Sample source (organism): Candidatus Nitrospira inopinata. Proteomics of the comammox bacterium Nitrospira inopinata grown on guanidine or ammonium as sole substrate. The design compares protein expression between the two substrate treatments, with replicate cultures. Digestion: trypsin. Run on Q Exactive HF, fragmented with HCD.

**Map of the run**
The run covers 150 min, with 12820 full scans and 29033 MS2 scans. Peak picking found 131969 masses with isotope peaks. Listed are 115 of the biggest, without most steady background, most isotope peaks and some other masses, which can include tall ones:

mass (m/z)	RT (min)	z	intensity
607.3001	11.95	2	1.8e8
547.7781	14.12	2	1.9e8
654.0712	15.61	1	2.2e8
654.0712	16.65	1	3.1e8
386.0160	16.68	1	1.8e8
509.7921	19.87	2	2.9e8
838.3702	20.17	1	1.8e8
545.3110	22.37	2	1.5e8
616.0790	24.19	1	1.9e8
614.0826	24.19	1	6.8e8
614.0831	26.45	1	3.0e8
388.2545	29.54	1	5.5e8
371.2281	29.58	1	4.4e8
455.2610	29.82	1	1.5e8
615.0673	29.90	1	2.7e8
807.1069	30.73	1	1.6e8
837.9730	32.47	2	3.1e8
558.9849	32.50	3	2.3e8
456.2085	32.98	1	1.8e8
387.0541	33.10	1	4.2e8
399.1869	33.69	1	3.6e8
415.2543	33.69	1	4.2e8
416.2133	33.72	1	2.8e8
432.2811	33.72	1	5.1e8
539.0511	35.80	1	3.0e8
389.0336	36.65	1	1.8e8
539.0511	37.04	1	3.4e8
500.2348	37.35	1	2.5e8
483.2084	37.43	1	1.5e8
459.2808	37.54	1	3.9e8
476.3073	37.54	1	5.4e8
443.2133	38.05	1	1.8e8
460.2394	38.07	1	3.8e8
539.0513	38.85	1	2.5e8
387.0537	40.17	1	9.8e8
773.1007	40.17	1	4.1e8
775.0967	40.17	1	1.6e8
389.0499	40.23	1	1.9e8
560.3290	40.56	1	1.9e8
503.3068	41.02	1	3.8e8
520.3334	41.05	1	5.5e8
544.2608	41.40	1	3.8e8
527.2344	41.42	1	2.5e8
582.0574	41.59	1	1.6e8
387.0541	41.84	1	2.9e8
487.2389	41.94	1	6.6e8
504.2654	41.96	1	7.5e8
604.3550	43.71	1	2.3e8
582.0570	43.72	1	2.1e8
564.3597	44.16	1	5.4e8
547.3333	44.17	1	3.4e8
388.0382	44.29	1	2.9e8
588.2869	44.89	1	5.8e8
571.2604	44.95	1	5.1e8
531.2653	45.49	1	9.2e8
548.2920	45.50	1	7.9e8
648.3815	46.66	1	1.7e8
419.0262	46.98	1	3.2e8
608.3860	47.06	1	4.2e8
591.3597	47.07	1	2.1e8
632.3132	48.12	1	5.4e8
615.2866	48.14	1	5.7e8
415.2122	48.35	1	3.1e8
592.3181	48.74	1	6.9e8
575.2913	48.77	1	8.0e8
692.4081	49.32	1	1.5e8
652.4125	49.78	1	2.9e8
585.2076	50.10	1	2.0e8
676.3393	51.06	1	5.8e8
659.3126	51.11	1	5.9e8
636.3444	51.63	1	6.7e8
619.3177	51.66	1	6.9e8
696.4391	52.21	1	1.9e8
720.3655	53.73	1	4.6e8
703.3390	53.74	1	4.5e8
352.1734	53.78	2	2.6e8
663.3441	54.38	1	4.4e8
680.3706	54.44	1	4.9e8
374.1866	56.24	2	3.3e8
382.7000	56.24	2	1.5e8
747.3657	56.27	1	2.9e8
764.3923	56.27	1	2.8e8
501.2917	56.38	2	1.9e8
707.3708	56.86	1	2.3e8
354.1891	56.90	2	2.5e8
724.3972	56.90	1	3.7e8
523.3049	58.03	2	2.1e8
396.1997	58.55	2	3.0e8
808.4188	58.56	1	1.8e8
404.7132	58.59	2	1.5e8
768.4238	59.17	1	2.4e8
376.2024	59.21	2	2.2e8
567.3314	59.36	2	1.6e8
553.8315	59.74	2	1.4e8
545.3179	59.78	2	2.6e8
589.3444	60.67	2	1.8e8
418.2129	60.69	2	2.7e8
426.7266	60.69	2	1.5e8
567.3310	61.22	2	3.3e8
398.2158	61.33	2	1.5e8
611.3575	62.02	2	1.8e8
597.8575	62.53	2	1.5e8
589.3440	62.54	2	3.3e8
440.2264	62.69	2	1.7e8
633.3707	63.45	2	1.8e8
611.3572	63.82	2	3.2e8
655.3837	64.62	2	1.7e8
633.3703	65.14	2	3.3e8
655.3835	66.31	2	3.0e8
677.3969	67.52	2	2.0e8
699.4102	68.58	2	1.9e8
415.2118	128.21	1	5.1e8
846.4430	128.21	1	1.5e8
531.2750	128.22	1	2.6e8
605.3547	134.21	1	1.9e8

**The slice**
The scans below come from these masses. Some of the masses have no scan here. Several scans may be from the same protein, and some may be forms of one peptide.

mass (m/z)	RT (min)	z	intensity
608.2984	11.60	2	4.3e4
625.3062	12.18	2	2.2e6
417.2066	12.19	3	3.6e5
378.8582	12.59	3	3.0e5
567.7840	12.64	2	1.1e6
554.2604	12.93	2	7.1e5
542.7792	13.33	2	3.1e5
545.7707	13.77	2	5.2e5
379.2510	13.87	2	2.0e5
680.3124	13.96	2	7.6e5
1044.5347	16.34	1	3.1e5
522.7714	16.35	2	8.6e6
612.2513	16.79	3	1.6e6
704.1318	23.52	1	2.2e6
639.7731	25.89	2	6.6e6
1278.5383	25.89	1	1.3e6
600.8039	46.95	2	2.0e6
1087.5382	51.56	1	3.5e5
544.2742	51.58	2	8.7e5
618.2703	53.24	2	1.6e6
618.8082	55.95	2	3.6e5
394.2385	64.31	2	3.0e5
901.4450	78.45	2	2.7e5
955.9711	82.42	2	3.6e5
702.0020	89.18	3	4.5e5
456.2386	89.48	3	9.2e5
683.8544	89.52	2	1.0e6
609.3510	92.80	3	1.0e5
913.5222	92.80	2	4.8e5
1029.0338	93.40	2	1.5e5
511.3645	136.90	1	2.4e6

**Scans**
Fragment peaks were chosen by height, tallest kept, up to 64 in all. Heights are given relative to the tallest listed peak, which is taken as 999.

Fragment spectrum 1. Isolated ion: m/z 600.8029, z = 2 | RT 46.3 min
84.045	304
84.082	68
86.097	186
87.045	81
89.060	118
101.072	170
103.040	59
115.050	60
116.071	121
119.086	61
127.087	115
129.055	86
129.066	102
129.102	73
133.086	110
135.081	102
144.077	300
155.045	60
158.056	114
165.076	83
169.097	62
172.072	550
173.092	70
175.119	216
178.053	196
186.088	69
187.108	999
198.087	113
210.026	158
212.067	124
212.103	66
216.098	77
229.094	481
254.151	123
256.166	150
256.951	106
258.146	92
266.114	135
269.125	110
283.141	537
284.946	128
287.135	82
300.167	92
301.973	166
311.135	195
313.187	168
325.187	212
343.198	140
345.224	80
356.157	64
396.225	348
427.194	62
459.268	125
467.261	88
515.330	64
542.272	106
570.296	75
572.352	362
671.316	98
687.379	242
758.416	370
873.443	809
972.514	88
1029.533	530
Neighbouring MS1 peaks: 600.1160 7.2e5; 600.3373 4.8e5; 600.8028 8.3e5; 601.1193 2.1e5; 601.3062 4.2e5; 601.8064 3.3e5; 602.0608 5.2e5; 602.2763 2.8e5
Labelled peaks:
175.119: y(1) +R
345.224: y(3) +GL
459.268: y(4) +N
572.352: y(5) +I
687.379: y(6) +D
758.416: y(7) +A
873.443: y(8) +D
972.514: y(9) +V
1029.533: y(10) +G
172.072: b(1) +[Carbamyl]-Q
229.094: b(2) +G
212.067: b(2)-NH3
311.135: b(3)-NH3
144.077: a(1)
300.167: a(3)
84.045: Imm-Q-NH3
86.097: Imm-L/I
101.072: Imm-Q
Candidate: [Carbamyl]-QGVDADINGLR
Reliability: likely
Competing matches: none found
Source protein: Keratin, type I cytoskeletal 9 (KRT9, P35527, Homo sapiens) (or a close relative), a common contaminant, if the peptide is right

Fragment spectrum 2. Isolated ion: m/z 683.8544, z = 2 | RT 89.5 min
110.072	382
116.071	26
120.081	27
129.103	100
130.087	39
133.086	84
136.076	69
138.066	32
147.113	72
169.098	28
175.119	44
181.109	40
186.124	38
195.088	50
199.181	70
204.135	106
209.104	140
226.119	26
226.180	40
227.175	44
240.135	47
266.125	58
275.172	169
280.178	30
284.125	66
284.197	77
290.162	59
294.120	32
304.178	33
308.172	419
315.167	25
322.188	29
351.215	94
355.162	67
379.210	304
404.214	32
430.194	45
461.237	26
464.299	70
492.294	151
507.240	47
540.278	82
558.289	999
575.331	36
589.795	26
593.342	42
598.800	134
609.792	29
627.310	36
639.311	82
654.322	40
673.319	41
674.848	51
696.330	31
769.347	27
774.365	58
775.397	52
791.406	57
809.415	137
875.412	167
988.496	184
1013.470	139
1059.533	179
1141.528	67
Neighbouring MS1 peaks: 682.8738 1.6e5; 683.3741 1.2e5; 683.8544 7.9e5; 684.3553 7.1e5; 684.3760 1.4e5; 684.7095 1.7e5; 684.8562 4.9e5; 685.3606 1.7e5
Labelled peaks:
147.113: y(1) +K
204.135: y(2) +G
275.172: y(3) +A
404.214: y(4) +E
461.237: y(5) +G
558.289: y(6) +P
673.319: y(7) +D
774.365: y(8) +T
875.412: y(9) +T
988.496: y(10) +L
1059.533: y(11) +A
598.800: y(12)++ +H
627.310: y(13)++ +G
308.172: b(3) +LGH
379.210: b(4) +A
492.294: b(5) +L
593.342: b(6) +T
809.415: b(8) +TD
129.103: y(1)-H2O
130.087: y(1)-NH3
186.124: y(2)-H2O
540.278: y(6)-H2O
589.795: y(12)-H2O++
290.162: b(3)-H2O
575.331: b(6)-H2O
791.406: b(8)-H2O
280.178: a(3)
351.215: a(4)
464.299: a(5)
674.848: p-H2O++
181.109: internal HA-CO
195.088: internal GH
209.104: internal HA
266.125: internal GHA
284.125: internal PGE
322.188: internal HAL
355.162: internal PGEA
110.072: Imm-H
Candidate: LGHALTTDPGEAGK
Reliability: near certain
Competing matches: none found
Source protein: Dienelactone hydrolase-like enzyme (NITINOP_1987, A0A0S4KT57, Candidatus Nitrospira)

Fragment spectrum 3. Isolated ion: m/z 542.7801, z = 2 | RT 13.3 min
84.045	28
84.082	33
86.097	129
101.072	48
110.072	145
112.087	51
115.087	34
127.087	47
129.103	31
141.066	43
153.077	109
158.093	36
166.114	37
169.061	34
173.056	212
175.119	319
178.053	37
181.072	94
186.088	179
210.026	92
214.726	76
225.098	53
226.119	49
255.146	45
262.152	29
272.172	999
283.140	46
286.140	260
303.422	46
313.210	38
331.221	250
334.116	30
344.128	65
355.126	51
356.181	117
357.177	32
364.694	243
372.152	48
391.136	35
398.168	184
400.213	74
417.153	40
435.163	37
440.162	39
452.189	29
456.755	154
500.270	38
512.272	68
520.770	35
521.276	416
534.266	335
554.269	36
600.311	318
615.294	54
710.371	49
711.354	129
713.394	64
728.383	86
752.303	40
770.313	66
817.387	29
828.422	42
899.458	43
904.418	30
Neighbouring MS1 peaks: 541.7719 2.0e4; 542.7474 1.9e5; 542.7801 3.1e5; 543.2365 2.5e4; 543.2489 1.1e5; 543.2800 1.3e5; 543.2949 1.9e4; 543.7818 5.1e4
Labelled peaks:
175.119: y(1) +R
600.311: y(5)
713.394: y(6) +I
828.422: y(7) +D
899.458: y(8) +A
186.088: b(2) +AN
372.152: b(4) +AD
169.061: b(2)-NH3
355.126: b(4)-NH3
158.093: a(2)
84.045: Imm-E-H2O
86.097: Imm-L/I
101.072: Imm-Q
112.087: Imm-R-NH3
Candidate: ANADIPEQAR
Reliability: very likely
Competing matches: none found
Source protein: Pyruvate, phosphate dikinase (ppdK, A0A0S4KV12, Candidatus Nitrospira)

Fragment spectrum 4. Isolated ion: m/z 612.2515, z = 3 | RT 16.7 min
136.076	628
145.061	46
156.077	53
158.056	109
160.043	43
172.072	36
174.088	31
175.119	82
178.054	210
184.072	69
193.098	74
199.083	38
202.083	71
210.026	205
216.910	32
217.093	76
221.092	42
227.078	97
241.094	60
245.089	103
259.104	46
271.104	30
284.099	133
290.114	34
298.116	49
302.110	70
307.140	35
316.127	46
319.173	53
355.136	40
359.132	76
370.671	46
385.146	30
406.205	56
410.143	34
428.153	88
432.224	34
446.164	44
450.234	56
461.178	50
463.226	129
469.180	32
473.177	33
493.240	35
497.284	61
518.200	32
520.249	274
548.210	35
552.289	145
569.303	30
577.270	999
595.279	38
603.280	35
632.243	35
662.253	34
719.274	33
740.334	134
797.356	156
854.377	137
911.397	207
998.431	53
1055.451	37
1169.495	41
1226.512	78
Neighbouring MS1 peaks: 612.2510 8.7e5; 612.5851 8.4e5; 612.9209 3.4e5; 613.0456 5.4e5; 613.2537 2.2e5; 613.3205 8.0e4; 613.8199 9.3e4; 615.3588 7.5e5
Labelled peaks:
175.119: y(1) +R
319.173: y(3) +GS
406.205: y(4) +S
463.226: y(5) +G
520.249: y(6) +G
577.270: y(7) +G
740.334: y(8) +Y
370.671: y(8)++
797.356: y(9) +G
854.377: y(10) +G
911.397: y(11) +G
998.431: y(12) +S
1055.451: y(13) +G
1169.495: y(15) +GG
1226.512: y(16) +G
158.056: b(2) +[Carbamyl]-GG
245.089: b(3) +S
302.110: b(4) +G
359.132: b(5) +G
446.164: b(6) +S
227.078: b(3)-H2O
284.099: b(4)-H2O
428.153: b(6)-H2O
217.093: a(3)
145.061: internal GS
172.072: internal GGG
184.072: internal GSG-H2O
193.098: internal YG-CO
202.083: internal GSG
221.092: internal YG
259.104: internal GSGG
136.076: Imm-Y
Candidate: [Carbamyl]-GGSGGSYGGGGSGGGYGGGSGSR
Reliability: likely
Competing matches: none found
Source protein: Keratin, type I cytoskeletal 9 (KRT9, P35527, Homo sapiens) (or a close relative), a common contaminant, if the peptide is right

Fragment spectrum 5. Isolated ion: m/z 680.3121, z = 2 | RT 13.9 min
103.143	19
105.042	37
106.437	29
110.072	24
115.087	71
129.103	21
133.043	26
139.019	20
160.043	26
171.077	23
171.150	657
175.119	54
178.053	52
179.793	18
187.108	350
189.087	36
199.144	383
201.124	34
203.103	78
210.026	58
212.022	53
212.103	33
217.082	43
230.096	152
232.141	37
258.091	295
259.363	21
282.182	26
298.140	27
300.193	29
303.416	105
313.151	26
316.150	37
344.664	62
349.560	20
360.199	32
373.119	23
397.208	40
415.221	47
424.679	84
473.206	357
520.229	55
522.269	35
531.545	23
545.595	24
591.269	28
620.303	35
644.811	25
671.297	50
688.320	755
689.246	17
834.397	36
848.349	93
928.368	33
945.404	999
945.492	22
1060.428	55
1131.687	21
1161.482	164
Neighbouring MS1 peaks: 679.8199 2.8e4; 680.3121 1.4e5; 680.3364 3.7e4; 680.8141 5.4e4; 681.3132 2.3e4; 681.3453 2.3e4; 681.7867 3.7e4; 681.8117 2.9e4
Labelled peaks:
175.119: y(1) +R
232.141: y(2) +G
360.199: y(3) +Q
520.229: y(4) +C[Carbamidomethyl]
591.269: y(5) +A
688.320: y(6) +P
344.664: y(6)++
848.349: y(7) +C[Carbamidomethyl]
424.679: y(7)++
945.404: y(8) +P
473.206: y(8)++
1060.428: y(9) +D
1161.482: y(10) +T
199.144: b(2) +VV
300.193: b(3) +T
415.221: b(4) +D
928.368: y(8)-NH3
282.182: b(3)-H2O
397.208: b(4)-H2O
171.150: a(2)
189.087: internal TD-CO
201.124: internal VT
217.082: internal TD
230.096: internal PC[Carbamidomethyl]-CO
258.091: internal PC[Carbamidomethyl]
298.140: internal VTD-H2O
316.150: internal VTD
373.119: internal DPC[Carbamidomethyl]
133.043: Imm-C(cam)
Candidate: VVTDPC[Carbamidomethyl]PAC[Carbamidomethyl]QGR
Reliability: near certain
Competing matches: none found
Source protein: Chaperone protein DnaJ (dnaJ, A0A0S4KT29, Candidatus Nitrospira)

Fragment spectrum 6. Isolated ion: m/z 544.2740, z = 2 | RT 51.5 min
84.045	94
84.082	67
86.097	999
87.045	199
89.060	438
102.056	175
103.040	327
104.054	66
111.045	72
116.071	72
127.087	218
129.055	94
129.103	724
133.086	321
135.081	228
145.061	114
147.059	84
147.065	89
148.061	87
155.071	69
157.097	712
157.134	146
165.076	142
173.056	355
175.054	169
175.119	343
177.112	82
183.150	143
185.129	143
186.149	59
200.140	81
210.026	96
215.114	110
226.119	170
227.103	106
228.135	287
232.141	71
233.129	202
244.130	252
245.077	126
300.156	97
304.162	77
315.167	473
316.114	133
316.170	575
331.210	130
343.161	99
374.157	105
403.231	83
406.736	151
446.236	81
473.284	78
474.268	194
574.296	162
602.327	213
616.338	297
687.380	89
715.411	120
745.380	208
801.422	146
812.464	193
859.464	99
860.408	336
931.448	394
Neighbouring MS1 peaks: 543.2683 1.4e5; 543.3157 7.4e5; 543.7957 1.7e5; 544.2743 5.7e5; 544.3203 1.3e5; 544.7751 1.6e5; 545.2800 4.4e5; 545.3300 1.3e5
Labelled peaks:
175.119: y(1) +R
304.162: y(2) +E
403.231: y(3) +V
474.268: y(4) +A
616.338: y(6) +AA
745.380: y(7) +E
860.408: y(8) +D
931.448: y(9) +A
157.097: b(1) +[Carbamyl]-L
228.135: b(2) +A
343.161: b(3) +D
129.103: a(1)
200.140: a(2)
315.167: a(3)
245.077: internal DE
300.156: internal AVE
316.114: internal ADE
84.045: Imm-E-H2O
86.097: Imm-L/I
102.056: Imm-E
Candidate: [Carbamyl]-LADEAAAVER
Reliability: very likely
Competing matches: none found
Source protein: Ribulose-phosphate 3-epimerase (rpe, A0A0S4KSD2, Candidatus Nitrospira)

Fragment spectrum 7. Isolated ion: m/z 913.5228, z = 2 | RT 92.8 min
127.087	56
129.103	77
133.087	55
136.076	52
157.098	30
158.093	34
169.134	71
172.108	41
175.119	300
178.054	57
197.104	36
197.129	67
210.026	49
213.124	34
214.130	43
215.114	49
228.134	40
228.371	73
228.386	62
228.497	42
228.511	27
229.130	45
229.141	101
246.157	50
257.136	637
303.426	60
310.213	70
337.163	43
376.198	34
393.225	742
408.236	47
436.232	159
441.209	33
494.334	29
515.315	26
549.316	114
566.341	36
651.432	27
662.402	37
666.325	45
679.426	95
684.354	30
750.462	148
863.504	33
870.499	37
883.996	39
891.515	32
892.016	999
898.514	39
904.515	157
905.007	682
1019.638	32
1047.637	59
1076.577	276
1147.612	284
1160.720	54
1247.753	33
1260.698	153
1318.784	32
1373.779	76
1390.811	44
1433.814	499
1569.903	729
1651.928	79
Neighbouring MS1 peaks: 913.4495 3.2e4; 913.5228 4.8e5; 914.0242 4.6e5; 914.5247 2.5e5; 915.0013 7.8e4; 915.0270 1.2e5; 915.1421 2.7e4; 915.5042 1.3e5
Labelled peaks:
175.119: y(1) +R
246.157: y(2) +A
393.225: y(3) +F
666.325: y(6) +SAD
1076.577: y(10)
1147.612: y(11) +A
1260.698: y(12) +I
1373.779: y(13) +L
1569.903: y(15) +PV
863.504: y(16)++ +R
257.136: b(2) +[Carbamyl]-GR
566.341: b(5) +PVL
679.426: b(6) +I
750.462: b(7) +A
1047.637: b(10) +PSI
1160.720: b(11) +L
1247.753: b(12) +S
1318.784: b(13) +A
1433.814: b(14) +D
1651.928: b(16) +FA
158.093: y(1)-NH3
229.130: y(2)-NH3
376.198: y(3)-NH3
337.163: b(3)-NH3
436.232: b(4)-NH3
549.316: b(5)-NH3
662.402: b(6)-NH3
515.315: b(10)-H2O++
229.141: a(2)
651.432: a(6)
1019.638: a(10)
904.515: p-H2O++
905.007: p-NH3++
169.134: internal PV-CO
197.129: internal PV
310.213: internal PVL
494.334: internal PVLIA
Candidate: [Carbamyl]-GRPVLIAPSILSADFAR
Reliability: likely
Competing matches: none found
Source protein: Ribulose-phosphate 3-epimerase (rpe, A0A0S4KSD2, Candidatus Nitrospira), if the peptide is right

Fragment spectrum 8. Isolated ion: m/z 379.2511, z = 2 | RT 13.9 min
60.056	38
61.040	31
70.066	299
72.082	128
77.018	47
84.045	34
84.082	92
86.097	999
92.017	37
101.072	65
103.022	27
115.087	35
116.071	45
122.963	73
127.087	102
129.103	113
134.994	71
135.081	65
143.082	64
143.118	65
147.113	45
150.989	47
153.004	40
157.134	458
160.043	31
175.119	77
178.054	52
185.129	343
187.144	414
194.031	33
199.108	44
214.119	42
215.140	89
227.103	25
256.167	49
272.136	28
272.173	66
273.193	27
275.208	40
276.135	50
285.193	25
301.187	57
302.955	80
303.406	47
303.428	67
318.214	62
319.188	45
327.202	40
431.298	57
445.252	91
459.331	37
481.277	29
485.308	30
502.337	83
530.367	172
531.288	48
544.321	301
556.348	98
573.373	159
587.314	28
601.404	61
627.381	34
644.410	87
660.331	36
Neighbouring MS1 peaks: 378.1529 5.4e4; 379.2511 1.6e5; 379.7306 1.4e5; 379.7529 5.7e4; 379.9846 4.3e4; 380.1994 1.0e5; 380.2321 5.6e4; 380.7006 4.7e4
Labelled peaks:
147.113: y(1) +K
318.214: y(2) +K[Carbamyl]
431.298: y(3) +L
502.337: y(4) +A
573.373: y(5) +A
644.410: y(6) +A
185.129: b(2) +LA
256.167: b(3) +A
327.202: b(4) +A
129.103: y(1)-H2O
301.187: y(2)-NH3
485.308: y(4)-NH3
556.348: y(5)-NH3
627.381: y(6)-NH3
157.134: a(2)
115.087: internal AA-CO
143.082: internal AA
214.119: internal AAA
285.193: internal LK[Carbamyl]
84.082: Imm-K-NH3
86.097: Imm-L/I
Candidate: LAAALK[Carbamyl]K
Reliability: very likely
Competing matches: none found
Source protein: Dienelactone hydrolase-like enzyme (NITINOP_1987, A0A0S4KT57, Candidatus Nitrospira)

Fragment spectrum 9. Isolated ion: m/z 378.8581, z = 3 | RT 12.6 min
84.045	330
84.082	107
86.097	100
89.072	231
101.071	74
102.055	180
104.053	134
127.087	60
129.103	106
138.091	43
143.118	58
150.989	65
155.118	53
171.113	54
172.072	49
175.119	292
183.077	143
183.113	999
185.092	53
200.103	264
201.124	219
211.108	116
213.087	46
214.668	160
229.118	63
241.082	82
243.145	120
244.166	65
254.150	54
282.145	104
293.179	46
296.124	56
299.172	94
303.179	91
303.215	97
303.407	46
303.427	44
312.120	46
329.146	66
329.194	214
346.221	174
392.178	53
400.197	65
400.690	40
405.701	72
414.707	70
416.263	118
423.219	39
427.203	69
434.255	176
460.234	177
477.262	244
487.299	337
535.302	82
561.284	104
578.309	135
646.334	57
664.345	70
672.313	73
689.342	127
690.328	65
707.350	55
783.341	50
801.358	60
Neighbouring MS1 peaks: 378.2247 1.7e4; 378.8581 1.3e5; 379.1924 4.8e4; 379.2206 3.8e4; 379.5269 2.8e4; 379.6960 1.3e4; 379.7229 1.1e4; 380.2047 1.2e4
Labelled peaks:
175.119: y(1) +R
346.221: y(2) +K[Carbamyl]
477.262: y(3) +M
578.309: y(4) +T
707.350: y(5) +E
229.118: b(2) +EV
329.194: y(2)-NH3
460.234: y(3)-NH3
561.284: y(4)-NH3
689.342: y(5)-H2O
690.328: y(5)-NH3
211.108: b(2)-H2O
282.145: b(3)-H2O
102.055: a(1)
201.124: a(2)
299.172: internal VAQ
329.146: internal AQE
84.045: Imm-E-H2O
101.071: Imm-Q
104.053: Imm-M
Candidate: EVAQETMK[Carbamyl]R
Reliability: very likely
Competing matches: none found
Source protein: Pyruvate, phosphate dikinase (ppdK, A0A0S4KV12, Candidatus Nitrospira)

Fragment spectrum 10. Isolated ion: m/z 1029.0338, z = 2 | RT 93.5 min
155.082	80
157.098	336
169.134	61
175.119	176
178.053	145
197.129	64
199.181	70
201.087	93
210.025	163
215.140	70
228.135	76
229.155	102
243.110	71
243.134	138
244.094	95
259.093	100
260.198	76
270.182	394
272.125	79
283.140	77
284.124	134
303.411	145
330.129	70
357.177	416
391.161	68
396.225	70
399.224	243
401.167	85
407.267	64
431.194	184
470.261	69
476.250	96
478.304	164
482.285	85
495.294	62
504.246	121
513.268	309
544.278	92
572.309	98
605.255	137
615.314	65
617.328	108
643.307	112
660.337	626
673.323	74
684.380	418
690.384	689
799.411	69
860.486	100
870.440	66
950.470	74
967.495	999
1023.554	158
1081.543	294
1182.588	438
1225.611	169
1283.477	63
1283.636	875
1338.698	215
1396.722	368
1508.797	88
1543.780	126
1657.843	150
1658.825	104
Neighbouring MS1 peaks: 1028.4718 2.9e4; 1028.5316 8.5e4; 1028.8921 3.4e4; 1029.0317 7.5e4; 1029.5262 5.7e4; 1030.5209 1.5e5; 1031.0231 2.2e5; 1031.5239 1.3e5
Labelled peaks:
260.198: y(2) +IK
407.267: y(3) +F
478.304: y(4) +A
690.384: y(6) +PD
860.486: y(8) +GI
1023.554: y(9) +Y
1225.611: y(11) +SD
1338.698: y(12) +L
1508.797: y(14) +GI
272.125: b(3) +AAE
401.167: b(4) +E
605.255: b(6) +FG
Candidate: AAEEFGILSDYGIPDAFIK picked at isotope +1
Reliability: very likely
Competing matches: none found
Source protein: Membrane protein of uknown function UCP014873 (NITINOP_0077, A0A0S4KNX9, Candidatus Nitrospira)

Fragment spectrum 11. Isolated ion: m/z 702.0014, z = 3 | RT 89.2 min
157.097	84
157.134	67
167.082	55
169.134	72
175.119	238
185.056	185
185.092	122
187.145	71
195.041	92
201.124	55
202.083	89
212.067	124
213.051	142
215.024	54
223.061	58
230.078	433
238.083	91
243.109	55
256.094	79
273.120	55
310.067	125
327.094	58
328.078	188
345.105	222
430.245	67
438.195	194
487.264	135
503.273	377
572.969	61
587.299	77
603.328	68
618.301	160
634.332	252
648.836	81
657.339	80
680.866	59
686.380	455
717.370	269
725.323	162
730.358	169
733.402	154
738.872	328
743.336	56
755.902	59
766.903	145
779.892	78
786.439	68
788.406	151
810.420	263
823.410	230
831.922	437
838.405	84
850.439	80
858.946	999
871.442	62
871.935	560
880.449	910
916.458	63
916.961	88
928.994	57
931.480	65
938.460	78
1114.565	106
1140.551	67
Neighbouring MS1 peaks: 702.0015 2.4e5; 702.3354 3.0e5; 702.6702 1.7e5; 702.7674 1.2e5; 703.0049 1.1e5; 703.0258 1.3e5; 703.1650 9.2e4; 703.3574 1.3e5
Labelled peaks:
175.119: y(1) +R
503.273: y(4) +AWA
618.301: y(5) +D
931.480: y(8) +AAK[Carbamyl]
657.339: y(11)++ +RPE
738.872: y(12)++ +Y
788.406: y(13)++ +V
831.922: y(14)++ +S
880.449: y(15)++ +P
587.299: y(15)+++
230.078: b(2) +DN
345.105: b(3) +D
1140.551: y(10)-NH3
730.358: y(12)-NH3++
779.892: y(13)-NH3++
823.410: y(14)-NH3++
871.442: y(15)-H2O++
871.935: y(15)-NH3++
212.067: b(2)-H2O
213.051: b(2)-NH3
327.094: b(3)-H2O
328.078: b(3)-NH3
202.083: a(2)
157.097: internal PS-CO
167.082: internal PS-H2O
185.092: internal PS
603.328: internal PSVYR
Candidate: DNDPSVYRPEAAK[Carbamyl]DAWAR
Reliability: very likely
Competing matches: none found
Source protein: Dienelactone hydrolase-like enzyme (NITINOP_1987, A0A0S4KT57, Candidatus Nitrospira)

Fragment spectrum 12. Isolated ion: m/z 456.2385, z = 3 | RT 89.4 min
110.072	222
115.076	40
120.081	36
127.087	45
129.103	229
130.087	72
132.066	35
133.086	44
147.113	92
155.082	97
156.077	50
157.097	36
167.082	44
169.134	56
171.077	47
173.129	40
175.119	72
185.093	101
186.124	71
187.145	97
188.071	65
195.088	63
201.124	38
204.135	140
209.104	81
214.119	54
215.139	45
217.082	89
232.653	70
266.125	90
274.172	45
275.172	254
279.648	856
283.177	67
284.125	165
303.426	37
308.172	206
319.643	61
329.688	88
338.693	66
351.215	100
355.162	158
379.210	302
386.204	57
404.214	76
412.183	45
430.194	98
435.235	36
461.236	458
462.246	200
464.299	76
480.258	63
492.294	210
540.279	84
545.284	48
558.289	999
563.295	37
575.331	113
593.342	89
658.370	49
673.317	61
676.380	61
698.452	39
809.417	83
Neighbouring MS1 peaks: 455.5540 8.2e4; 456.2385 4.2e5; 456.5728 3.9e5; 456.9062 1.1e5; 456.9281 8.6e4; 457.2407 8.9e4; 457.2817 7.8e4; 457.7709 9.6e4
Same neutral mass as scan 2, in a different charge state and at about the same time. The peaks in common include that scan's b(8), y(1), y(2), y(3), y(4), y(5), y(6) and y(7).
Labelled peaks:
147.113: y(1) +K
204.135: y(2) +G
275.172: y(3) +A
404.214: y(4) +E
461.236: y(5) +G
558.289: y(6) +P
279.648: y(6)++
673.317: y(7) +D
308.172: b(3) +LGH
379.210: b(4) +A
492.294: b(5) +L
593.342: b(6) +T
809.417: b(8) +TD
129.103: y(1)-H2O
130.087: y(1)-NH3
186.124: y(2)-H2O
386.204: y(4)-H2O
540.279: y(6)-H2O
575.331: b(6)-H2O
676.380: b(7)-H2O
338.693: b(7)-H2O++
351.215: a(4)
464.299: a(5)
127.087: internal PG-CO
155.082: internal PG
187.145: internal LT-CO
195.088: internal GH
209.104: internal HA
215.139: internal LT
217.082: internal TD
266.125: internal GHA
284.125: internal PGE
355.162: internal PGEA
412.183: internal PGEAG
110.072: Imm-H
Candidate: LGHALTTDPGEAGK
Reliability: near certain
Competing matches: none found
Source protein: Dienelactone hydrolase-like enzyme (NITINOP_1987, A0A0S4KT57, Candidatus Nitrospira)

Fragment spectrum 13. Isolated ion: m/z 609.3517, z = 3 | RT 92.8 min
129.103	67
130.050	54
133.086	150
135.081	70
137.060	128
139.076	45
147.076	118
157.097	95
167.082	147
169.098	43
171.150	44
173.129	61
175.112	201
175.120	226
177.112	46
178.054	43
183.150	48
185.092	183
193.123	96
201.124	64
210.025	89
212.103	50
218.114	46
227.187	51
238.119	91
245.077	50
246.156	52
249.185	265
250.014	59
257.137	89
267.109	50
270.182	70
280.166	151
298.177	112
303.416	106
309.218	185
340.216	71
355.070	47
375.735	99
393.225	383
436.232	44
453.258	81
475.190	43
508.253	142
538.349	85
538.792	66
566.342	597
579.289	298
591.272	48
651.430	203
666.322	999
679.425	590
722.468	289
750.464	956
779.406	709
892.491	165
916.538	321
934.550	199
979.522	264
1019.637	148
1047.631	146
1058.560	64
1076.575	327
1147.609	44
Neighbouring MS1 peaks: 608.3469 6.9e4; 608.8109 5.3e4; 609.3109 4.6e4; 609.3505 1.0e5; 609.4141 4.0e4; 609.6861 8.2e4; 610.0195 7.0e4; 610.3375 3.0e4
Labelled peaks:
175.120: y(1) +R
246.156: y(2) +A
393.225: y(3) +F
508.253: y(4) +D
579.289: y(5) +A
666.322: y(6) +S
779.406: y(7) +L
892.491: y(8) +I
979.522: y(9) +S
1076.575: y(10) +P
538.792: y(10)++
1147.609: y(11) +A
257.137: b(2) +[Carbamyl]-GR
453.258: b(4) +PV
566.342: b(5) +L
679.425: b(6) +I
340.216: b(6)++
750.464: b(7) +A
375.735: b(7)++
934.550: b(9) +PS
1047.631: b(10) +I
1058.560: y(10)-H2O
436.232: b(4)-NH3
916.538: b(9)-H2O
538.349: a(5)
651.430: a(6)
722.468: a(7)
1019.637: a(10)
157.097: internal PS-CO
167.082: internal PS-H2O
169.098: internal AP
173.129: internal SI-CO
185.092: internal PS
201.124: internal SI
280.166: internal PSI-H2O
298.177: internal PSI
Candidate: [Carbamyl]-GRPVLIAPSILSADFAR
Reliability: very likely
Competing matches: none found
Source protein: Ribulose-phosphate 3-epimerase (rpe, A0A0S4KSD2, Candidatus Nitrospira)

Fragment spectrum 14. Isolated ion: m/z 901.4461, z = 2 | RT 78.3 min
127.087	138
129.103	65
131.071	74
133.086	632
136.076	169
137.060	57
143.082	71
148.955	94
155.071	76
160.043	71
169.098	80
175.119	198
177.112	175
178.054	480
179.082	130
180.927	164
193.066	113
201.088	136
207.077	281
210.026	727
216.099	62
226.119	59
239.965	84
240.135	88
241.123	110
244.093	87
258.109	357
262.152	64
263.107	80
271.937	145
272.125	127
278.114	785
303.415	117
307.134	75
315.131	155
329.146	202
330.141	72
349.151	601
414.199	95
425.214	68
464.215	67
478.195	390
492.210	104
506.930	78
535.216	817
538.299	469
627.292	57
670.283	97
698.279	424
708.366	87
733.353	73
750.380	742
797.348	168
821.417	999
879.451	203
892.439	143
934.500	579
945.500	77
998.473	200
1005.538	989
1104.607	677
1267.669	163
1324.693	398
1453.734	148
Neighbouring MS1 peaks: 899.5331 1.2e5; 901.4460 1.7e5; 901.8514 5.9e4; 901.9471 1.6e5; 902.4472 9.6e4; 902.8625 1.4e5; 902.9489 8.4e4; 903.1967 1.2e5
Labelled peaks:
175.119: y(1) +R
262.152: y(2) +S
425.214: y(3) +Y
538.299: y(4) +L
750.380: y(6) +PD
821.417: y(7) +A
934.500: y(8) +I
1005.538: y(9) +A
1104.607: y(10) +V
1267.669: y(11) +Y
1324.693: y(12) +G
1453.734: y(13) +E
207.077: b(1) +[Carbamyl]-Y
278.114: b(2) +A
349.151: b(3) +A
478.195: b(4) +E
535.216: b(5) +G
698.279: b(6) +Y
797.348: b(7) +V
733.353: y(6)-NH3
179.082: a(1)
670.283: a(6)
892.439: p-H2O++
143.082: internal AA
169.098: internal AP
201.088: internal AE
258.109: internal AEG
272.125: internal AAE
329.146: internal AAEG
136.076: Imm-Y
Candidate: [Carbamyl]-YAAEGYVAIAPDLYSR
Reliability: very likely
Competing matches: none found
Source protein: Dienelactone hydrolase-like enzyme (NITINOP_1987, A0A0S4KT57, Candidatus Nitrospira)

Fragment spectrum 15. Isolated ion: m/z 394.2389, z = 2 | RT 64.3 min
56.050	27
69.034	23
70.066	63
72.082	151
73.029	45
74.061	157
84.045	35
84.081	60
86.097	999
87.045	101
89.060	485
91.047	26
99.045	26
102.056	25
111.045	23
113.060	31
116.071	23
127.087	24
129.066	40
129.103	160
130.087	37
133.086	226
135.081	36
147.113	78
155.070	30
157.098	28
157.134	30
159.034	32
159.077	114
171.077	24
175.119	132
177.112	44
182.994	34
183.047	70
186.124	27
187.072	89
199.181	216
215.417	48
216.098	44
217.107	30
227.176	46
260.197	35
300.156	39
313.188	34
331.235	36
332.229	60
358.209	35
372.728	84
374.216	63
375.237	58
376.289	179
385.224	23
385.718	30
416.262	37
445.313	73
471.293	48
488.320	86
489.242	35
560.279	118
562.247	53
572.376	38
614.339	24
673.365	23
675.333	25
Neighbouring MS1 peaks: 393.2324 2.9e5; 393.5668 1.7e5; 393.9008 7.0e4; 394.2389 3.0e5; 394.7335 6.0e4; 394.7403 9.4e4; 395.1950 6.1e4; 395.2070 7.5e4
Labelled peaks:
147.113: y(1) +K
260.197: y(2) +I
331.235: y(3) +A
572.376: y(5) +LQ
216.098: b(2) +TN
129.103: y(1)-H2O
130.087: y(1)-NH3
74.061: a(1)
313.188: internal LQA
84.045: Imm-Q-NH3
84.081: Imm-K-NH3
86.097: Imm-L/I
Candidate: TNLQAIK
Reliability: very likely
Competing matches: none found
Source protein: Putative Type IV pilin PilA (NITINOP_2648, A0A0S4KZ05, Candidatus Nitrospira)

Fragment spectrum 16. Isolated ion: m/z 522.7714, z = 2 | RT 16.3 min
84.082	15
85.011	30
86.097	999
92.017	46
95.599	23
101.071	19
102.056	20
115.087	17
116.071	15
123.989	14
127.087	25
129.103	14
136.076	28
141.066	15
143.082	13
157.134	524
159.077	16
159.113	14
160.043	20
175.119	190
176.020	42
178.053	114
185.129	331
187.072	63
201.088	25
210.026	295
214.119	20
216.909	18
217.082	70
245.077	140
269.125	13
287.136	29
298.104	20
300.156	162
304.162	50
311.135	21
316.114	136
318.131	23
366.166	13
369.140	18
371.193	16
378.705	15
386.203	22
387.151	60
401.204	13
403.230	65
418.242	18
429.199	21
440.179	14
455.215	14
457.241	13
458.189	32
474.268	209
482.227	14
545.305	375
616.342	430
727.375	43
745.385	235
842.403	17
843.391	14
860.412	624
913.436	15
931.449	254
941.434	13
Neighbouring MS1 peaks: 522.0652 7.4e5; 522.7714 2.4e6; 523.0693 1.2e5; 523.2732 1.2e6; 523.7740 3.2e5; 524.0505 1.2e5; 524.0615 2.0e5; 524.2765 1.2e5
Compared with scan 6, the neutral mass is about 43.01 Da lighter. The peaks in common include scan 6's y(1), y(2), y(3), y(4), y(6), y(7), y(8) and y(9). Shifted by that mass: scan 6's b(2) to 185.129, b(3) to 300.156.
Labelled peaks:
175.119: y(1) +R
304.162: y(2) +E
403.230: y(3) +V
474.268: y(4) +A
545.305: y(5) +A
616.342: y(6) +A
745.385: y(7) +E
860.412: y(8) +D
931.449: y(9) +A
185.129: b(2) +LA
300.156: b(3) +D
429.199: b(4) +E
287.136: y(2)-NH3
386.203: y(3)-NH3
457.241: y(4)-NH3
727.375: y(7)-H2O
842.403: y(8)-H2O
843.391: y(8)-NH3
913.436: y(9)-H2O
482.227: b(5)-H2O
157.134: a(2)
401.204: a(4)
115.087: internal AA-CO
143.082: internal AA
159.077: internal AD-CO
187.072: internal AD
201.088: internal EA
214.119: internal AAA
217.082: internal DE-CO
245.077: internal DE
298.104: internal ADE-H2O
316.114: internal ADE
371.193: internal AAVE
387.151: internal ADEA
86.097: Imm-L/I
102.056: Imm-E
Candidate: LADEAAAVER
Reliability: near certain
Competing matches: none found
Source protein: Ribulose-phosphate 3-epimerase (rpe, A0A0S4KSD2, Candidatus Nitrospira)

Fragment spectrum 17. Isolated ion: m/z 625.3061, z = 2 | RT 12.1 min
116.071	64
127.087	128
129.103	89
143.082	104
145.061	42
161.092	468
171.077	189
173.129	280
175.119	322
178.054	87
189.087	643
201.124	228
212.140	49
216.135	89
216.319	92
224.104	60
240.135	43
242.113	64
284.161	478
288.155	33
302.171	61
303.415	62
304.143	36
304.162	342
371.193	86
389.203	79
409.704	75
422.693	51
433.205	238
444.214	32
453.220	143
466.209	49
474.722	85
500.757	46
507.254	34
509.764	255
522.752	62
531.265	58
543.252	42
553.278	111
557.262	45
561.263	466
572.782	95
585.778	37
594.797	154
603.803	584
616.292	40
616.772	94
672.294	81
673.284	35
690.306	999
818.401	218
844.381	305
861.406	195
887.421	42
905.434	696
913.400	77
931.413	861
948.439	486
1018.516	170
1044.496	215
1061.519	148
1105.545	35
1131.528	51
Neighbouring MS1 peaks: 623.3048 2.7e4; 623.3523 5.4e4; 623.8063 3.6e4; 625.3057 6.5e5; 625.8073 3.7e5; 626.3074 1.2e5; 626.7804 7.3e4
Labelled peaks:
175.119: y(1) +R
304.162: y(2) +E
433.205: y(3) +E
561.263: y(4) +Q
690.306: y(5) +E
861.406: y(6) +K[Carbamyl]
948.439: y(7) +S
474.722: y(7)++
1061.519: y(8) +L
531.265: y(8)++
189.087: b(2) +TS
302.171: b(3) +L
389.203: b(4) +S
543.252: y(4)-H2O
672.294: y(5)-H2O
673.284: y(5)-NH3
844.381: y(6)-NH3
422.693: y(6)-NH3++
931.413: y(7)-NH3
466.209: y(7)-NH3++
1044.496: y(8)-NH3
522.752: y(8)-NH3++
1131.528: y(9)-NH3
171.077: b(2)-H2O
284.161: b(3)-H2O
371.193: b(4)-H2O
161.092: a(2)
173.129: internal SL-CO
201.124: internal SL
288.155: internal SLS
Candidate: TSLSK[Carbamyl]EQEER
Reliability: very likely
Competing matches: none found
Source protein: Membrane protein of uknown function UCP014873 (NITINOP_0077, A0A0S4KNX9, Candidatus Nitrospira)

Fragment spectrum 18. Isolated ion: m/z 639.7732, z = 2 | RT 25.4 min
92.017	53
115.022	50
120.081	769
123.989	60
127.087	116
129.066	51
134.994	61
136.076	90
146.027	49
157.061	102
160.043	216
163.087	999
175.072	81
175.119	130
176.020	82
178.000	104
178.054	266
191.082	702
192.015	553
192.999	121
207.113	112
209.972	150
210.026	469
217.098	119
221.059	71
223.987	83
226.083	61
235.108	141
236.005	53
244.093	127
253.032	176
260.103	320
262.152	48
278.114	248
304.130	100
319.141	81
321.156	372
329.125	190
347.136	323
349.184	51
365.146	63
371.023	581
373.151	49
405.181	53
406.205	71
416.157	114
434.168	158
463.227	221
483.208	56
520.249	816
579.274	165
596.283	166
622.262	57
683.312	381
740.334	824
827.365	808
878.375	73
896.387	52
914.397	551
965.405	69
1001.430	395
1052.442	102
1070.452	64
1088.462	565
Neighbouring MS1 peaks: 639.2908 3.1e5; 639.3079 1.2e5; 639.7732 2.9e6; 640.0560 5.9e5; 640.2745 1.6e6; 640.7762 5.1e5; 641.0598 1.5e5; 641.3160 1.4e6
Labelled peaks:
175.119: y(1) +R
262.152: y(2) +S
349.184: y(3) +S
406.205: y(4) +G
463.227: y(5) +G
520.249: y(6) +G
683.312: y(7) +Y
740.334: y(8) +G
827.365: y(9) +S
914.397: y(10) +S
1001.430: y(11) +S
1088.462: y(12) +S
191.082: b(1) +[Carbamyl]-F
278.114: b(2) +S
365.146: b(3) +S
405.181: y(9)-H2O++
896.387: y(10)-H2O
1070.452: y(12)-H2O
260.103: b(2)-H2O
347.136: b(3)-H2O
434.168: b(4)-H2O
163.087: a(1)
157.061: internal SS-H2O
175.072: internal SS
120.081: Imm-F
136.076: Imm-Y
Candidate: [Carbamyl]-FSSSSGYGGGSSR
Reliability: very likely
Competing matches: none found
Source protein: Keratin, type I cytoskeletal 9 (KRT9, P35527, Homo sapiens) (or a close relative), a common contaminant

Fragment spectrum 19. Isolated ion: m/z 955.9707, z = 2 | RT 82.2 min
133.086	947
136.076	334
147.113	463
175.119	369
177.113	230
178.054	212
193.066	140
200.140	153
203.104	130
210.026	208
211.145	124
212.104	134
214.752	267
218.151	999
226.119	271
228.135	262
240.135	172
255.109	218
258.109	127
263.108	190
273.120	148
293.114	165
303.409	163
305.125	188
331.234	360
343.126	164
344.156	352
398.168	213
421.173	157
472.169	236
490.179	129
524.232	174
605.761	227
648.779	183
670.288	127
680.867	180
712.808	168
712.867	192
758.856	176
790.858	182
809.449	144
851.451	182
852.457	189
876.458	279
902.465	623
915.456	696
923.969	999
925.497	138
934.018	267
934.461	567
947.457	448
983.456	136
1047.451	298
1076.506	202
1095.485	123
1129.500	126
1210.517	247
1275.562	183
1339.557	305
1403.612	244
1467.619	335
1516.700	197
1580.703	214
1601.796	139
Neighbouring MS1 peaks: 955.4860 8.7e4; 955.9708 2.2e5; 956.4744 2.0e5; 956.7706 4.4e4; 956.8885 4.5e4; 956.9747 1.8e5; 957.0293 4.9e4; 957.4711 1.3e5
Labelled peaks:
147.113: y(1) +K
218.151: y(2) +A
331.234: y(3) +I
712.867: y(11)++
1047.451: b(8)
524.232: b(8)++
1210.517: b(9) +Y
605.761: b(9)++
1339.557: b(10) +E
670.288: b(10)++
1467.619: b(11) +Q
1580.703: b(12) +L
790.858: b(12)++
200.140: y(2)-H2O
680.867: y(11)-CH4SO++
240.135: b(2)-H2O
983.456: b(8)-CH4SO
1275.562: b(10)-CH4SO
1403.612: b(11)-CH4SO
1516.700: b(12)-CH4SO
923.969: p-CH4SO++
947.457: p-NH3++
421.173: internal QEY
136.076: Imm-Y
Candidate: [Carbamyl]-TLNDM[Oxidation]RQEYEQLIAK
Reliability: likely
Competing matches: none found
Source protein: Keratin, type I cytoskeletal 9 (KRT9, P35527, Homo sapiens) (or a close relative), a common contaminant, if the peptide is right

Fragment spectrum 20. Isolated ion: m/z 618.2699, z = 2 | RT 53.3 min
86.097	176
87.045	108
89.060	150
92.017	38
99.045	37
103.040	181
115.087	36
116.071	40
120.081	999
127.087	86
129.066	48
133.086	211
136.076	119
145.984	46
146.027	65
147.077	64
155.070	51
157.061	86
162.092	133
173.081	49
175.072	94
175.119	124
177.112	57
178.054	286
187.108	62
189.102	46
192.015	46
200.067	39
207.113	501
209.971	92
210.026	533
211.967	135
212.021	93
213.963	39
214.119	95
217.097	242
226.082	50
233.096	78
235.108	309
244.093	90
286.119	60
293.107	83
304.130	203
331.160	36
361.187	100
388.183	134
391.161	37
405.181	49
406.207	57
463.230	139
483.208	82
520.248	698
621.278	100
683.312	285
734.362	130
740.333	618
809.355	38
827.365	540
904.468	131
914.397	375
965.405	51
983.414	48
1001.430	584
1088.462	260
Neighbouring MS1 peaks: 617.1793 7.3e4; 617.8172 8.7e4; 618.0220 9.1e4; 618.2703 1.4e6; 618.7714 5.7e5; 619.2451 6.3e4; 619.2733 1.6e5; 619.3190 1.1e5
Against scan 18, the neutral mass is about 43.01 Da lighter. Recurring here: scan 18's y(5), y(6), y(7), y(8), y(9), y(10), y(11) and y(12). Moved by the same mass: that scan's b(2) to 235.108.
Labelled peaks:
175.119: y(1) +R
406.207: y(4) +GSS
463.230: y(5) +G
520.248: y(6) +G
683.312: y(7) +Y
740.333: y(8) +G
827.365: y(9) +S
914.397: y(10) +S
1001.430: y(11) +S
1088.462: y(12) +S
235.108: b(2) +FS
809.355: y(9)-H2O
405.181: y(9)-H2O++
983.414: y(11)-H2O
217.097: b(2)-H2O
304.130: b(3)-H2O
391.161: b(4)-H2O
207.113: a(2)
147.077: internal SS-CO
157.061: internal SS-H2O
175.072: internal SS
120.081: Imm-F
136.076: Imm-Y
Candidate: FSSSSGYGGGSSR
Reliability: near certain
Competing matches: none found
Source protein: Keratin, type I cytoskeletal 9 (KRT9, P35527, Homo sapiens) (or a close relative), a common contaminant

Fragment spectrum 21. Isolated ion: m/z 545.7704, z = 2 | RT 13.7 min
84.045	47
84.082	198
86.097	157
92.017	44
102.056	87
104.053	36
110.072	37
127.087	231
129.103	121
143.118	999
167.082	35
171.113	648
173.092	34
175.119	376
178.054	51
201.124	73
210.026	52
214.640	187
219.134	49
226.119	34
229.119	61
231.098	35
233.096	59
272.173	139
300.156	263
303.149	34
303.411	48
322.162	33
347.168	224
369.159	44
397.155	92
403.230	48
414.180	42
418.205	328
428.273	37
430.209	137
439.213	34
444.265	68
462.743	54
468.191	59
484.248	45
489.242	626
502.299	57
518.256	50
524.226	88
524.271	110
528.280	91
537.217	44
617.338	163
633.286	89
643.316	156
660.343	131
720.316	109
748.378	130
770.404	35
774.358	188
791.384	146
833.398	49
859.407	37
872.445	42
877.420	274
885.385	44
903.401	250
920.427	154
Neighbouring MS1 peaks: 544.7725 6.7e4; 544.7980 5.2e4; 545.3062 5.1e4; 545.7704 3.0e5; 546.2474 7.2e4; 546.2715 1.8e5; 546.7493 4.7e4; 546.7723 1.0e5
Labelled peaks:
175.119: y(1) +R
347.168: y(3) +GD
418.205: y(4) +A
489.242: y(5) +A
660.343: y(6) +K[Carbamyl]
791.384: y(7) +M
920.427: y(8) +E
171.113: b(2) +AV
300.156: b(3) +E
643.316: y(6)-NH3
322.162: y(6)-NH3++
774.358: y(7)-NH3
903.401: y(8)-NH3
143.118: a(2)
201.124: internal VE-CO
229.119: internal VE
303.149: internal MK[Carbamyl]
84.045: Imm-E-H2O
102.056: Imm-E
104.053: Imm-M
Candidate: AVEMK[Carbamyl]AAGDR
Reliability: very likely
Competing matches: none found
Source protein: Pyruvate, phosphate dikinase (ppdK, A0A0S4KV12, Candidatus Nitrospira)

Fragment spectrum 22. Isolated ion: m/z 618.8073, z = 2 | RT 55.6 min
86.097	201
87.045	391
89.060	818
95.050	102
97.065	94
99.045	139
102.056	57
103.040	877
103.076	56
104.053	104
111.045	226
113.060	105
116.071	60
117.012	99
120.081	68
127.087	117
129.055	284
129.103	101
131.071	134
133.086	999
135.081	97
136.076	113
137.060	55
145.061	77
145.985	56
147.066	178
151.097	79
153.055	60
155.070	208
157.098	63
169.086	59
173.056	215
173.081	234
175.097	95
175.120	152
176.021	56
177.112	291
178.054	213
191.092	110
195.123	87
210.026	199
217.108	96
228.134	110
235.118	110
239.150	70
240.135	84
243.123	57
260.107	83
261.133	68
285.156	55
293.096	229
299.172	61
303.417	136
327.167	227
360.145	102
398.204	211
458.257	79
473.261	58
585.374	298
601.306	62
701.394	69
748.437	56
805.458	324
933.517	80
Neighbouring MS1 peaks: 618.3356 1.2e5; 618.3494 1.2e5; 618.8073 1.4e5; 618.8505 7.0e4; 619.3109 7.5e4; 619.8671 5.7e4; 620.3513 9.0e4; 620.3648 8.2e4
Labelled peaks:
175.120: y(1) +R
585.374: y(5)
748.437: y(6) +Y
805.458: y(7) +G
933.517: y(8) +Q
173.056: b(1) +[Carbamyl]-E
458.257: y(8)-H2O++
145.061: a(1)
86.097: Imm-L/I
102.056: Imm-E
104.053: Imm-M
136.076: Imm-Y
Candidate: [Carbamyl]-EMQGYPVTIR
Reliability: likely
Competing matches: none found
Source protein: Pyruvate, phosphate dikinase (ppdK, A0A0S4KV12, Candidatus Nitrospira), if the peptide is right

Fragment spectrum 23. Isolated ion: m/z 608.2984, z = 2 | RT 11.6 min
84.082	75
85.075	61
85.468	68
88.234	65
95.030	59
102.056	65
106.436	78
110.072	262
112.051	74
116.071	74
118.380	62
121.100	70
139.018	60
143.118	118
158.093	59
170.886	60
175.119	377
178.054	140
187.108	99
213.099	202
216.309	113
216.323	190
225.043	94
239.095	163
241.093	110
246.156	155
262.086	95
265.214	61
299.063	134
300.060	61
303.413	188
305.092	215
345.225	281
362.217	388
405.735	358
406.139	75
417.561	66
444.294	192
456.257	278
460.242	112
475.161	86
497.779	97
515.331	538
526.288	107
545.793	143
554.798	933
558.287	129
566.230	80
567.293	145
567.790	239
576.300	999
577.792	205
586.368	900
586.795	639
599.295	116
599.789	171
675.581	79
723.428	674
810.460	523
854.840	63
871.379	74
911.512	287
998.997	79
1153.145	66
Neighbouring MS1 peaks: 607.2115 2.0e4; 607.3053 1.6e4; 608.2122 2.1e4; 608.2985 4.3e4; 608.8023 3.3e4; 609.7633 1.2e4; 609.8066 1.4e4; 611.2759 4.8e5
Labelled peaks:
175.119: y(1) +R
246.156: y(2) +A
345.225: y(3) +V
444.294: y(4) +V
515.331: y(5) +A
586.368: y(6) +A
723.428: y(7) +H
362.217: y(7)++
810.460: y(8) +S
405.735: y(8)++
911.512: y(9) +T
456.257: y(9)++
558.287: y(11)++ +GM[Oxidation]
305.092: b(3) +[Carbamyl]-GGM[Oxidation]
406.139: b(4) +T
871.379: b(9)
158.093: y(1)-NH3
526.288: y(11)-CH4SO++
241.093: b(3)-CH4SO
475.161: b(5)-H2O
566.230: b(6)-CH4SO
576.300: p-CH4SO++
599.295: p-H2O++
599.789: p-NH3++
110.072: Imm-H
Candidate: [Carbamyl]-GGM[Oxidation]TSHAAVVAR
Reliability: very likely
Competing matches: none found
Source protein: Pyruvate, phosphate dikinase (ppdK, A0A0S4KV12, Candidatus Nitrospira)

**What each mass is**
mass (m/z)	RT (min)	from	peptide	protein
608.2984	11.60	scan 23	[Carbamyl]-GGM[Oxidation]TSHAAVVAR	ppdK
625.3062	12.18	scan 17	TSLSK[Carbamyl]EQEER	Membrane protein of uknown function UCP014873 (A0A0S4KNX9)
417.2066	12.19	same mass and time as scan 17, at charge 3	TSLSK[Carbamyl]EQEER	Membrane protein of uknown function UCP014873 (A0A0S4KNX9)
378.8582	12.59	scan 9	EVAQETMK[Carbamyl]R	ppdK
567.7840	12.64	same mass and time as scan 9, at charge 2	EVAQETMK[Carbamyl]R	ppdK
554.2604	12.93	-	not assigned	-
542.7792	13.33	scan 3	ANADIPEQAR	ppdK
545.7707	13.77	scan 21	AVEMK[Carbamyl]AAGDR	ppdK
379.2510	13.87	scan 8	LAAALK[Carbamyl]K	Dienelactone hydrolase-like enzyme (A0A0S4KT57)
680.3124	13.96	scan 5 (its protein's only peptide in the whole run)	VVTDPC[Carbamidomethyl]PAC[Carbamidomethyl]QGR	dnaJ (rests on one peptide)
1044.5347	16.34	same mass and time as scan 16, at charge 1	LADEAAAVER	rpe
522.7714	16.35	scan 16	LADEAAAVER	rpe
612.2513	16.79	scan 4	[Carbamyl]-GGSGGSYGGGGSGGGYGGGSGSR (uncertain)	KRT9 of Homo sapiens (or a close relative), a contaminant, if the peptide is right
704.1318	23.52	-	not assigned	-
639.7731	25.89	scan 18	[Carbamyl]-FSSSSGYGGGSSR	KRT9 of Homo sapiens (or a close relative), a contaminant
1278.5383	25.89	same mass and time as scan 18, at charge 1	[Carbamyl]-FSSSSGYGGGSSR	KRT9 of Homo sapiens (or a close relative), a contaminant
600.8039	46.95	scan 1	[Carbamyl]-QGVDADINGLR (uncertain)	KRT9 of Homo sapiens (or a close relative), a contaminant, if the peptide is right
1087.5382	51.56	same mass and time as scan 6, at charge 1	[Carbamyl]-LADEAAAVER	rpe
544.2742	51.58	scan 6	[Carbamyl]-LADEAAAVER	rpe
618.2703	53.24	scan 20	FSSSSGYGGGSSR	KRT9 of Homo sapiens (or a close relative), a contaminant
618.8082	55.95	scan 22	[Carbamyl]-EMQGYPVTIR (uncertain)	ppdK, if the peptide is right
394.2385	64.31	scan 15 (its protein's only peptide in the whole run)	TNLQAIK	Putative Type IV pilin PilA (A0A0S4KZ05) (rests on one peptide)
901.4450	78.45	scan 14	[Carbamyl]-YAAEGYVAIAPDLYSR	Dienelactone hydrolase-like enzyme (A0A0S4KT57)
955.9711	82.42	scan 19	[Carbamyl]-TLNDM[Oxidation]RQEYEQLIAK (uncertain)	KRT9 of Homo sapiens (or a close relative), a contaminant, if the peptide is right
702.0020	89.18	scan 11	DNDPSVYRPEAAK[Carbamyl]DAWAR	Dienelactone hydrolase-like enzyme (A0A0S4KT57)
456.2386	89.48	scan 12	LGHALTTDPGEAGK	Dienelactone hydrolase-like enzyme (A0A0S4KT57)
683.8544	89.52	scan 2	LGHALTTDPGEAGK	Dienelactone hydrolase-like enzyme (A0A0S4KT57)
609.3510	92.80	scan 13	[Carbamyl]-GRPVLIAPSILSADFAR	rpe
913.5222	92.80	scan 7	[Carbamyl]-GRPVLIAPSILSADFAR (uncertain)	rpe, if the peptide is right
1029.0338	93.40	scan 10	AAEEFGILSDYGIPDAFIK picked at isotope +1	Membrane protein of uknown function UCP014873 (A0A0S4KNX9)
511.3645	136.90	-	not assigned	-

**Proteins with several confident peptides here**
- Scans 2, 8, 11, 12 and 14: 4 peptides of Dienelactone hydrolase-like enzyme (NITINOP_1987, A0A0S4KT57, Candidatus Nitrospira). These scans cover residues 55-84, 181-187 and 207-224 of its 234 residues.
- Scans 3, 9, 21 and 23: 4 peptides of Pyruvate, phosphate dikinase (ppdK, A0A0S4KV12, Candidatus Nitrospira). These scans cover residues 418-427, 454-465, 555-564 and 747-755 of its 922 residues. Scan 22 may belong here too.
- Scans 6, 13 and 16: 2 peptides of Ribulose-phosphate 3-epimerase (rpe, A0A0S4KSD2, Candidatus Nitrospira). These scans cover residues 2-28 of its 226 residues. Scan 7 may belong here too.
- Scans 10 and 17: 2 peptides of Membrane protein of uknown function UCP014873 (NITINOP_0077, A0A0S4KNX9, Candidatus Nitrospira). These scans cover residues 101-119 and 157-166 of its 182 residues.